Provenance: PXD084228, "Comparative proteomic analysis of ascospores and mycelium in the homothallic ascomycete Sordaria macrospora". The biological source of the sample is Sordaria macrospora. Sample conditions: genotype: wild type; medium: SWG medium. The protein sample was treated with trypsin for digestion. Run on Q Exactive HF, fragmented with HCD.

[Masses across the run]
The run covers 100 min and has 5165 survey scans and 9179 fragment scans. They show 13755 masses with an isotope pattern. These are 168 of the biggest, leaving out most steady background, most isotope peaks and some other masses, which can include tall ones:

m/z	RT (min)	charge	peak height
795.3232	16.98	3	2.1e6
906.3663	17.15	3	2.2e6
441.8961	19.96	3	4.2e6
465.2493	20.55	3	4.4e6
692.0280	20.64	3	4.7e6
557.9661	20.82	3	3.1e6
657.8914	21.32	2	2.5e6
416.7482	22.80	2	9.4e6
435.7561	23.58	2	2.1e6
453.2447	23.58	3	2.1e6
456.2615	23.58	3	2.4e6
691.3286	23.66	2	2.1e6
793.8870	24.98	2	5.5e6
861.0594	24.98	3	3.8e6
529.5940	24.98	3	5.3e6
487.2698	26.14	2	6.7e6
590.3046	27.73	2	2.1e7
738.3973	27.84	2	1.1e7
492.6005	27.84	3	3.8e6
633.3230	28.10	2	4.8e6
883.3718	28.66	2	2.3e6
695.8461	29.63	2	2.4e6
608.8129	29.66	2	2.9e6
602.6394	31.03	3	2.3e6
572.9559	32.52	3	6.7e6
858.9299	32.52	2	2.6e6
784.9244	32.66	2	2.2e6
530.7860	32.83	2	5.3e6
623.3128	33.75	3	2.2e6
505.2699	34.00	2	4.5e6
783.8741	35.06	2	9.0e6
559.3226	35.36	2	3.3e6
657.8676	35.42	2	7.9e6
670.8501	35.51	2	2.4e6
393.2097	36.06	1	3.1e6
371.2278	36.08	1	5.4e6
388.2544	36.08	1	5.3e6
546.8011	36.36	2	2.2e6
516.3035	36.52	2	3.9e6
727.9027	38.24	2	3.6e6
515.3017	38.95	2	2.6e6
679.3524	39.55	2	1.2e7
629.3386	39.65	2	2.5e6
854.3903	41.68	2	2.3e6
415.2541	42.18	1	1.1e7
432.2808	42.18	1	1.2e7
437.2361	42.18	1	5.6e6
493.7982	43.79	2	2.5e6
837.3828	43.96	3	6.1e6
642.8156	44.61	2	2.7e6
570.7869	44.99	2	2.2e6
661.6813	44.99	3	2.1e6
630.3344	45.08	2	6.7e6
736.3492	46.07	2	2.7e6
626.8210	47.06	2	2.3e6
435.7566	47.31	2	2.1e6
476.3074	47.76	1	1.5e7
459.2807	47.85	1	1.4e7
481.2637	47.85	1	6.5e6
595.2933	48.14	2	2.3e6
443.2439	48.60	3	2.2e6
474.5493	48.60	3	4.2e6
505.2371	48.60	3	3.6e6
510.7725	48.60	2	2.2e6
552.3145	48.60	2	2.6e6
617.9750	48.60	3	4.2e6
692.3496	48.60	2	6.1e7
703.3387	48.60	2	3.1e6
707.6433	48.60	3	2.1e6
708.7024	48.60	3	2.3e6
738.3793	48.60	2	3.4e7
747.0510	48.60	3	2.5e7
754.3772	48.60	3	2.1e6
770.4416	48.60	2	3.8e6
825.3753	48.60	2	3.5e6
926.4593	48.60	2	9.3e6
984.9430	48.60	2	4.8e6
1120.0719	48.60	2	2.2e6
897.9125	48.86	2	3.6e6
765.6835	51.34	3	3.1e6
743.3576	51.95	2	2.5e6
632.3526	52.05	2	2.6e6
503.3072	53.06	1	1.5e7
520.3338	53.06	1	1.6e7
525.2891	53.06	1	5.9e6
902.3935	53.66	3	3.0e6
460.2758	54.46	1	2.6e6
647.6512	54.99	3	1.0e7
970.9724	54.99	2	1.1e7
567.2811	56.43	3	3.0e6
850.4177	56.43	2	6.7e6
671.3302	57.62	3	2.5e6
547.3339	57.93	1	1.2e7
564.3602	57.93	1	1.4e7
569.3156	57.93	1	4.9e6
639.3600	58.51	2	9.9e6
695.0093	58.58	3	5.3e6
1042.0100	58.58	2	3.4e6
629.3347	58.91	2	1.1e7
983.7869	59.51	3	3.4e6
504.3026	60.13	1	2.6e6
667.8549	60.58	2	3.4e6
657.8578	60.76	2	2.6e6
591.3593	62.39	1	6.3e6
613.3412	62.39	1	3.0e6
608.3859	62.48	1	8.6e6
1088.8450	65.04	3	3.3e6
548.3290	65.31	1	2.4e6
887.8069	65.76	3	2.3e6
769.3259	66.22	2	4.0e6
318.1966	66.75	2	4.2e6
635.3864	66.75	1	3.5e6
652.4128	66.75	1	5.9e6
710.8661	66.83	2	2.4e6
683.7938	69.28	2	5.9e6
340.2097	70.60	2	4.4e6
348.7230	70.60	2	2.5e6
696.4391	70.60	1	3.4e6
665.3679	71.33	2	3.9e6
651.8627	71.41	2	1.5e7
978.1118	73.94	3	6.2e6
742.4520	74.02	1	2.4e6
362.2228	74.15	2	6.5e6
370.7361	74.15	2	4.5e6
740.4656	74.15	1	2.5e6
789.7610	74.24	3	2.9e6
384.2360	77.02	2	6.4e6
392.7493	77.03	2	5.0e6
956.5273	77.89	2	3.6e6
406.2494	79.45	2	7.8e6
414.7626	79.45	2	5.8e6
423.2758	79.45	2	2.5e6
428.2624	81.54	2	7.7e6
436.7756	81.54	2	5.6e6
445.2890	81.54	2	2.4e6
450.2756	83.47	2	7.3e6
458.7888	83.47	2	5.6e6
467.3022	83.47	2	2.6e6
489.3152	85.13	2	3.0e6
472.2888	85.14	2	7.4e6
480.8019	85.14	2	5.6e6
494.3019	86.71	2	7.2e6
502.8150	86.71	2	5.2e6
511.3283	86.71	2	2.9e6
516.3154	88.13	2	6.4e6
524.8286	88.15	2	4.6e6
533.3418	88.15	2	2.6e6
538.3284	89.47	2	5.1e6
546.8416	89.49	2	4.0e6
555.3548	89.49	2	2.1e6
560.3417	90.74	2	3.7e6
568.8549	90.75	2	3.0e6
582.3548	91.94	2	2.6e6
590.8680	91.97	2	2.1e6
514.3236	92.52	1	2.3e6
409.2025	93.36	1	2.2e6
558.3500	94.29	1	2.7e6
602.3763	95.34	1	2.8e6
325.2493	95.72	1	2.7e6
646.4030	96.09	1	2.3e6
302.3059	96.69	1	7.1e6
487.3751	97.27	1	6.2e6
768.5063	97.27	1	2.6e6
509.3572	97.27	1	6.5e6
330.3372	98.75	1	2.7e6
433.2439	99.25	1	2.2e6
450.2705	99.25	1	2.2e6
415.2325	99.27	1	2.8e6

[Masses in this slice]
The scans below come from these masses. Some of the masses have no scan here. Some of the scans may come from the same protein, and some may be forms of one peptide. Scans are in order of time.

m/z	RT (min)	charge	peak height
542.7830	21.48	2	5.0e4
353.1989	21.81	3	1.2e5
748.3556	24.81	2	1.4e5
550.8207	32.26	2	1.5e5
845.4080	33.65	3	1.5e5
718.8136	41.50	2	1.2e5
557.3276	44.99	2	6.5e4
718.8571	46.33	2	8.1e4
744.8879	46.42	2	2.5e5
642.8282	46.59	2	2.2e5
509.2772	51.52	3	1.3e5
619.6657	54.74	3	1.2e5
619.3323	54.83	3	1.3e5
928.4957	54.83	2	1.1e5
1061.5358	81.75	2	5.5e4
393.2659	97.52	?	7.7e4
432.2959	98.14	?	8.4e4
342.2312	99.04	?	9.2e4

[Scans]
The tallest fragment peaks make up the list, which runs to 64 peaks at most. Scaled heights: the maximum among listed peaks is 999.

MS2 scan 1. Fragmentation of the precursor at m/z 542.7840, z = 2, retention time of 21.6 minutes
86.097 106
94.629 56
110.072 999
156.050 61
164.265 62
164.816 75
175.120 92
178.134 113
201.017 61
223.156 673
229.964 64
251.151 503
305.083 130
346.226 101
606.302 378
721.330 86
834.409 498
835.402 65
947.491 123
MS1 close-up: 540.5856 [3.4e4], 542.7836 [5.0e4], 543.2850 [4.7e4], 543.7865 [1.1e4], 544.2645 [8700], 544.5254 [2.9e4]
Peak assignments:
175.120 y1
606.302 y5
721.330 y6
834.409 y7
947.491 y8
251.151 b2
346.226 b3-H2O
223.156 a2
86.097 Imm-L/I
110.072 Imm-H
Top candidate: HLLDGC[+57.0215]TLR
Certainty: confident, 99%
Not ruled out: none in contention
Protein: DNA-directed RNA polymerase subunit (SMACR_05005, A0A8S9A4X7)

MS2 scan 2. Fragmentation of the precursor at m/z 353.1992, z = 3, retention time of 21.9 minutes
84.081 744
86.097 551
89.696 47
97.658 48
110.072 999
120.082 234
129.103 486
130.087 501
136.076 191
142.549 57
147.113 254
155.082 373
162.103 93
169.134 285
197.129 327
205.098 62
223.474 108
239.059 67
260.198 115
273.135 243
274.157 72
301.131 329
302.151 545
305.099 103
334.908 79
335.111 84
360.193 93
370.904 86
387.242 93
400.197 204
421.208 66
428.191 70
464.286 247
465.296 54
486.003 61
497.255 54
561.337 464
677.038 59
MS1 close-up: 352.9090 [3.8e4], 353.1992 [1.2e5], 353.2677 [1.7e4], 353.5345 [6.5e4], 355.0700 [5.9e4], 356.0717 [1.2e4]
Peak assignments:
147.113 y1
260.198 y2
464.286 y4
561.337 y5
197.129 b2
360.193 b3
497.255 b4
129.103 y1-H2O
130.087 y1-NH3
169.134 a2
155.082 internal-PG
205.098 internal-GF
273.135 internal-YH-CO
301.131 internal-YH
302.151 internal-PGF
400.197 internal-VYH
84.081 Imm-K-NH3
86.097 Imm-L/I
110.072 Imm-H
120.082 Imm-F
136.076 Imm-Y
Top candidate: PVYHPGFIK
Certainty: confident, 99%
Not ruled out: none in contention
Protein: DNA-directed RNA polymerase subunit (SMACR_05005, A0A8S9A4X7)

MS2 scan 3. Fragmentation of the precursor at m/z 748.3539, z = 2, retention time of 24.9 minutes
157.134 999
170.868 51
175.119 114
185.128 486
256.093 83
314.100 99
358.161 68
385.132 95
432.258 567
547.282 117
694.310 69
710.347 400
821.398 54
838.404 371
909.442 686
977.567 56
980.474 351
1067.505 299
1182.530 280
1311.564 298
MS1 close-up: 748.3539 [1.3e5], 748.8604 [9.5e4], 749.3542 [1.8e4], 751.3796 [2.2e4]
Peak assignments:
175.119 y1
432.258 y4
547.282 y5
710.347 y6
838.404 y7
909.442 y8
980.474 y9
1067.505 y10
1182.530 y11
1311.564 y12
185.128 b2
157.134 a2
358.161 internal-LED
Top candidate: ALEDSAAQYDGTVR
Certainty: confident, 99%
Not ruled out: none in contention
Protein: DNA-directed RNA polymerase subunit (SMACR_05005, A0A8S9A4X7)

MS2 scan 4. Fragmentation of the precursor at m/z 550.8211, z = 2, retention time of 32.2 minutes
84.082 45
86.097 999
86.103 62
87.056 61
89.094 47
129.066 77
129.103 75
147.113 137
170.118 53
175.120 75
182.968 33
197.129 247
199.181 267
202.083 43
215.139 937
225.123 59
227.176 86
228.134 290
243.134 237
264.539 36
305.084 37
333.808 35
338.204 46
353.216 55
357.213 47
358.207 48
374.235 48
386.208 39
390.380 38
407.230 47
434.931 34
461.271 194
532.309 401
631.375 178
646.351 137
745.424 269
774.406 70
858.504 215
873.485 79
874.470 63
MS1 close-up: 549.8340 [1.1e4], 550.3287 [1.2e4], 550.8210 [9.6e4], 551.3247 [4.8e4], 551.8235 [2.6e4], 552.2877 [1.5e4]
Peak assignments:
147.113 y1
374.235 y3
461.271 y4
532.309 y5
631.375 y6
745.424 y7
858.504 y8
243.134 b2
129.103 y1-H2O
357.213 y3-NH3
225.123 b2-H2O
338.204 b3-H2O
215.139 a2
199.181 internal-IL-CO
202.083 internal-SN
227.176 internal-IL
228.134 internal-LN
84.082 Imm-K-NH3
86.097 Imm-L/I
87.056 Imm-N
Top candidate: EILNVASNIK
Certainty: confident, 99%
Not ruled out: none in contention
Protein: DNA-directed RNA polymerase subunit (SMACR_05005, A0A8S9A4X7)

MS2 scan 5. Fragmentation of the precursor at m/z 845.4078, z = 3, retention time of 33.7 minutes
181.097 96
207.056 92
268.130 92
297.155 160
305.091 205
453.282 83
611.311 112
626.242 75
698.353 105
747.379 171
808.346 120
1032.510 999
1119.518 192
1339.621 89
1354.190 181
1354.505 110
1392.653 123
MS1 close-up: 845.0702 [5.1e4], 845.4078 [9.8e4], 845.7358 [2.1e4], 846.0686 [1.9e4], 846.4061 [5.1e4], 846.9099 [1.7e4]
Peak assignments:
747.379 y6
1032.510 y9
1339.621 y12
611.311 b6
698.353 b7
Top candidate: SPGQQLSPNSPTGYSPTSPQYSPR at M+1
Certainty: tentative, 60%
Not ruled out: none in contention
Protein: DNA-directed RNA polymerase subunit (SMACR_05005, A0A8S9A4X7), if the peptide is right

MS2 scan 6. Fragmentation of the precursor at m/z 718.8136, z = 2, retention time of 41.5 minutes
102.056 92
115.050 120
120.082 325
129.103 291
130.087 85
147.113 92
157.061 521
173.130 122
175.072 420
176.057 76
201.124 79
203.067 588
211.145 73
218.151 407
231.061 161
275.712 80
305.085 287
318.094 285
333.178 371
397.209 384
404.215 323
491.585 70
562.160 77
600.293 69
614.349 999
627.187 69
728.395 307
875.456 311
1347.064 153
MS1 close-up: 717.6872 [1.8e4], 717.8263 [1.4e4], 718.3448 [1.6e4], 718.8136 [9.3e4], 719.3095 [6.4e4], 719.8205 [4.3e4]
Peak assignments:
147.113 y1
218.151 y2
333.178 y3
404.215 y4
614.349 y6
728.395 y7
875.456 y8
203.067 b2
318.094 b3
562.160 b5
129.103 y1-H2O
130.087 y1-NH3
201.124 y2-NH3
175.072 a2
211.145 internal-PL
231.061 internal-DD
397.209 internal-PLAD
102.056 Imm-E
120.082 Imm-F
Top candidate: SDDDEFNPLADAK
Certainty: confident, 99%
Not ruled out: none in contention
Protein: DNA-directed RNA polymerase subunit (SMACR_05005, A0A8S9A4X7)

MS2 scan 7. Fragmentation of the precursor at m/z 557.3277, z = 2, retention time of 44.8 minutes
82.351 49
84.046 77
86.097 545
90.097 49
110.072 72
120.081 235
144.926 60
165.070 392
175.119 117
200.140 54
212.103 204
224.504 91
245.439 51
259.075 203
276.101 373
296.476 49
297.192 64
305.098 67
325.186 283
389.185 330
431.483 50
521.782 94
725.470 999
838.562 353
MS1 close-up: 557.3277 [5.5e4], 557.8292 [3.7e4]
Peak assignments:
175.119 y1
725.470 y6
838.562 y7
276.101 b2
389.185 b3
212.103 b2-CH4SO
259.075 b2-NH3
325.186 b3-CH4SO
84.046 Imm-Q-NH3
86.097 Imm-L/I
Top candidate: M[+15.9949]QLPLNIIR
Certainty: fairly confident, 90%
Not ruled out: none in contention
Protein: DNA-directed RNA polymerase subunit (SMACR_05005, A0A8S9A4X7)

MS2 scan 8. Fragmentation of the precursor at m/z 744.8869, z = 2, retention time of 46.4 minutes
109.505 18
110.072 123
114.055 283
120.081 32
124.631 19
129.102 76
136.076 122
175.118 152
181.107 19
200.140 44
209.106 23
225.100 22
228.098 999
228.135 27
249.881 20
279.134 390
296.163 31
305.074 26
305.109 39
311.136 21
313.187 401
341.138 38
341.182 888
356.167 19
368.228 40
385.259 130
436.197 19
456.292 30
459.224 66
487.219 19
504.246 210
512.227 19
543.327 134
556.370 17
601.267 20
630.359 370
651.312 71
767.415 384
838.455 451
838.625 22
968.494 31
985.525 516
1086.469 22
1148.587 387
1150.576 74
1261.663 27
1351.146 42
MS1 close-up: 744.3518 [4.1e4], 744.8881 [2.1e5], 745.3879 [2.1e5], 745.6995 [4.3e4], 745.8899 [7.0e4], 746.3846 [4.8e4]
Peak assignments:
175.118 y1
385.259 y3
456.292 y4
543.327 y5
630.359 y6
767.415 y7
838.455 y8
985.525 y9
1148.587 y10
1261.663 y11
114.055 b1
228.098 b2
341.182 b3
504.246 b4
651.312 b5
368.228 y3-NH3
968.494 y9-NH3
487.219 b4-NH3
313.187 a3
181.107 internal-AH-CO
200.140 internal-NL-CO
209.106 internal-AH
225.100 internal-HS
228.135 internal-NL
110.072 Imm-H
120.081 Imm-F
136.076 Imm-Y
Top candidate: [+42.0106]-ANLYFAHSSAPLR
Certainty: confident, 99%
Not ruled out: none in contention
Protein: DNA-directed RNA polymerase subunit (SMACR_05005, A0A8S9A4X7)

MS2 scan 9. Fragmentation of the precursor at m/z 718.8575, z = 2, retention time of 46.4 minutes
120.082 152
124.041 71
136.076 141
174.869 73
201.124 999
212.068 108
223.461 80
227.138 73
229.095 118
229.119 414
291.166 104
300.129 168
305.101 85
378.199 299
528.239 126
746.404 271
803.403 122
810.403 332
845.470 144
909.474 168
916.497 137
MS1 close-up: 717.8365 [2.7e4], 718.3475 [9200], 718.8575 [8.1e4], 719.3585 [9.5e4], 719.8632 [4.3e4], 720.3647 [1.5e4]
Peak assignments:
291.166 y3
378.199 y4
810.403 y8
909.474 y9
229.119 b2
528.239 b5
746.404 y8-CH4SO
845.470 y9-CH4SO
201.124 a2
229.095 internal-NN
300.129 internal-NNA
Top candidate: DLNNAVTM[+15.9949]ALSGSK
Certainty: fairly confident, 90%
Not ruled out: none in contention
Protein: DNA-directed RNA polymerase subunit (SMACR_05005, A0A8S9A4X7)

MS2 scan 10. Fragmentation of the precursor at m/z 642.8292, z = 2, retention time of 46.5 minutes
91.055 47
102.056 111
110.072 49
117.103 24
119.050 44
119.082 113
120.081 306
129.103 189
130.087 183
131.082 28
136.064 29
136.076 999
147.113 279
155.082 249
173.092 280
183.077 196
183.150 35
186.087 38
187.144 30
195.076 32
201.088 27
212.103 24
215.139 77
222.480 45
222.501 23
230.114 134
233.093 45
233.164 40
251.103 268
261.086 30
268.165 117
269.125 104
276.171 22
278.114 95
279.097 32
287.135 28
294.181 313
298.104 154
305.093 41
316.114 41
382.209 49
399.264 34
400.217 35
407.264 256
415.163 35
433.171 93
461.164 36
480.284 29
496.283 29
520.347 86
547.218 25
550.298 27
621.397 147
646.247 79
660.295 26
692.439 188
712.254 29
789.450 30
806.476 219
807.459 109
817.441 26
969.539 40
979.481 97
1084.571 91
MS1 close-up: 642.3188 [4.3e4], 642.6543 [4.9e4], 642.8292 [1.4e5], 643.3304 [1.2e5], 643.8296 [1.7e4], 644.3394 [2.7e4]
Peak assignments:
147.113 y1
294.181 y2
407.264 y3
520.347 y4
621.397 y5
692.439 y6
806.476 y7
969.539 y8
1084.571 y9
201.088 b2
316.114 b3
129.103 y1-H2O
130.087 y1-NH3
276.171 y2-H2O
789.450 y7-NH3
183.077 b2-H2O
298.104 b3-H2O
461.164 b4-H2O
646.247 b6-H2O
102.056 a1
173.092 a2
186.087 internal-NA
187.144 internal-TI-CO
215.139 internal-TI
251.103 internal-DY-CO
269.125 internal-NAT-H2O
278.114 internal-YN
279.097 internal-DY
287.135 internal-NAT
400.217 internal-NATI
120.081 Imm-F
136.076 Imm-Y
Top candidate: EADYNATILFK
Certainty: confident, 99%
Not ruled out: none in contention
Protein: DNA-directed RNA polymerase subunit (SMACR_05005, A0A8S9A4X7)

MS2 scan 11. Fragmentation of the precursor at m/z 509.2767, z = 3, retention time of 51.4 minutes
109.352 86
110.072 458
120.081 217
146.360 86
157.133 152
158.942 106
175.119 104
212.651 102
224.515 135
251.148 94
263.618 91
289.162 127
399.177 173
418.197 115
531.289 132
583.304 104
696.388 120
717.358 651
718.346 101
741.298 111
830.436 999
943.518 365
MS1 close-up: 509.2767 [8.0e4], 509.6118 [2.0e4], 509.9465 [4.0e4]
Peak assignments:
175.119 y1
289.162 y2
418.197 y3
531.289 y4
717.358 y6
830.436 y7
943.518 y8
583.304 b5
696.388 b6
157.133 a2
399.177 internal-FNH
110.072 Imm-H
120.081 Imm-F
Top candidate: LAFNHILGELENR
Certainty: confident, 99%
Not ruled out: none in contention
Protein: DNA-directed RNA polymerase subunit (SMACR_05005, A0A8S9A4X7)

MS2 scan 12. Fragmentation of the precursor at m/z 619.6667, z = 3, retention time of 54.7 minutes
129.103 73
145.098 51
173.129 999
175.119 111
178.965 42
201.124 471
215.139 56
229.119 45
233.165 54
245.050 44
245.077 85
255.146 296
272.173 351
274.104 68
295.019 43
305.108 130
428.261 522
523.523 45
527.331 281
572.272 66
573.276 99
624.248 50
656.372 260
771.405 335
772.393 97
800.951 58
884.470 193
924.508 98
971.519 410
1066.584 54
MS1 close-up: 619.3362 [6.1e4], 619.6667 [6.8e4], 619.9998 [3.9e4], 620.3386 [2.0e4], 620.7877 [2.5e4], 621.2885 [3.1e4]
Peak assignments:
175.119 y1
272.173 y2
428.261 y4
527.331 y5
656.372 y6
771.405 y7
884.470 y8
971.519 y9
201.124 b2
772.393 b8
255.146 y2-NH3
1066.584 y10-H2O
173.129 a2
215.139 internal-IT
229.119 internal-LD
245.077 internal-DE
274.104 internal-TGD
Top candidate: TVITGDANISLDEVGVPR at M+1
Certainty: confident, 98%
Not ruled out: none in contention
Protein: DNA-directed RNA polymerase subunit (SMACR_05005, A0A8S9A4X7)

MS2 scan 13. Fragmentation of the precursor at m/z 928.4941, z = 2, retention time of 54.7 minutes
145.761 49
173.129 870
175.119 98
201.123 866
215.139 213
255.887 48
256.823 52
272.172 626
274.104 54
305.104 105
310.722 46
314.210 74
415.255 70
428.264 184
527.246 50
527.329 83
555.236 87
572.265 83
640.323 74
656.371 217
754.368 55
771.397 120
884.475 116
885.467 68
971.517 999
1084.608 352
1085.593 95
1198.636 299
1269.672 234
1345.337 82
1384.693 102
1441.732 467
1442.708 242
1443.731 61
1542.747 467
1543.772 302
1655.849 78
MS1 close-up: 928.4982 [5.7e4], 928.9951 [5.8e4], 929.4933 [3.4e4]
Peak assignments:
175.119 y1
272.172 y2
428.264 y4
527.329 y5
656.371 y6
771.397 y7
884.475 y8
971.517 y9
1084.608 y10
1198.636 y11
1269.672 y12
1384.693 y13
1441.732 y14
1542.747 y15
1655.849 y16
201.123 b2
314.210 b3
415.255 b4
885.467 b9
1085.593 b11
640.323 b7-H2O
754.368 b8-H2O
173.129 a2
215.139 internal-IT
274.104 internal-TGD
Top candidate: TVITGDANISLDEVGVPR
Certainty: confident, 99%
Not ruled out: none in contention
Protein: DNA-directed RNA polymerase subunit (SMACR_05005, A0A8S9A4X7)

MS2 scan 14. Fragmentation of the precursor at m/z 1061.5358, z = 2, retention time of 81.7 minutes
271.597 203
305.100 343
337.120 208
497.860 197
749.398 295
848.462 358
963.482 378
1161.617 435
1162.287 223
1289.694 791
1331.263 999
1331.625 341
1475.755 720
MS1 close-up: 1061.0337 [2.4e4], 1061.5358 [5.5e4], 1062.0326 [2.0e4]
Peak assignments:
749.398 y7
848.462 y8
963.482 y9
1161.617 y11
1289.694 y12
1475.755 y13
Top candidate: TTTNDLWQVVDVFGIEGAR at M+1
Certainty: fairly confident, 85%
Not ruled out: TTTN[+0.9840]DLWQVVDVFGIEGAR [doubtful, 5%]
Protein: DNA-directed RNA polymerase subunit (SMACR_05005, A0A8S9A4X7)

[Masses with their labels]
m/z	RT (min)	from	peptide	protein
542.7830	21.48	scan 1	HLLDGC[+57.0215]TLR	DNA-directed RNA polymerase subunit (A0A8S9A4X7)
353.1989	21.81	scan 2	PVYHPGFIK	DNA-directed RNA polymerase subunit (A0A8S9A4X7)
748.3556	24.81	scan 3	ALEDSAAQYDGTVR	DNA-directed RNA polymerase subunit (A0A8S9A4X7)
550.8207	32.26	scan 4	EILNVASNIK	DNA-directed RNA polymerase subunit (A0A8S9A4X7)
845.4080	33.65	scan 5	SPGQQLSPNSPTGYSPTSPQYSPR at M+1 (uncertain)	DNA-directed RNA polymerase subunit (A0A8S9A4X7), if the peptide is right
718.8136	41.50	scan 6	SDDDEFNPLADAK	DNA-directed RNA polymerase subunit (A0A8S9A4X7)
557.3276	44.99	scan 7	M[+15.9949]QLPLNIIR	DNA-directed RNA polymerase subunit (A0A8S9A4X7)
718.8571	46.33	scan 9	DLNNAVTM[+15.9949]ALSGSK	DNA-directed RNA polymerase subunit (A0A8S9A4X7)
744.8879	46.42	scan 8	[+42.0106]-ANLYFAHSSAPLR	DNA-directed RNA polymerase subunit (A0A8S9A4X7)
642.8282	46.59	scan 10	EADYNATILFK	DNA-directed RNA polymerase subunit (A0A8S9A4X7)
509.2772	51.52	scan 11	LAFNHILGELENR	DNA-directed RNA polymerase subunit (A0A8S9A4X7)
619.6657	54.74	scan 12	TVITGDANISLDEVGVPR at M+1	DNA-directed RNA polymerase subunit (A0A8S9A4X7)
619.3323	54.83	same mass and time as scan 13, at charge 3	TVITGDANISLDEVGVPR	DNA-directed RNA polymerase subunit (A0A8S9A4X7)
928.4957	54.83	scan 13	TVITGDANISLDEVGVPR	DNA-directed RNA polymerase subunit (A0A8S9A4X7)
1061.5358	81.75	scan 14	TTTNDLWQVVDVFGIEGAR at M+1	DNA-directed RNA polymerase subunit (A0A8S9A4X7)
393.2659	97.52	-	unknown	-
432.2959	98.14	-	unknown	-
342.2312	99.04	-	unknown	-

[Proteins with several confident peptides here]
- Scans 1, 2, 3, 4, 6, 7, 8, 9, 10, 11, 12, 13 and 14: 12 peptides of DNA-directed RNA polymerase subunit (SMACR_05005, A0A8S9A4X7). These scans cover residues 2-14, 91-99, 158-170, 365-382, 753-766, 858-871, 972-980, 1027-1037, 1058-1070, 1121-1130, 1288-1296 and 1355-1373 of its 1761 residues. Scan 5 may belong here too.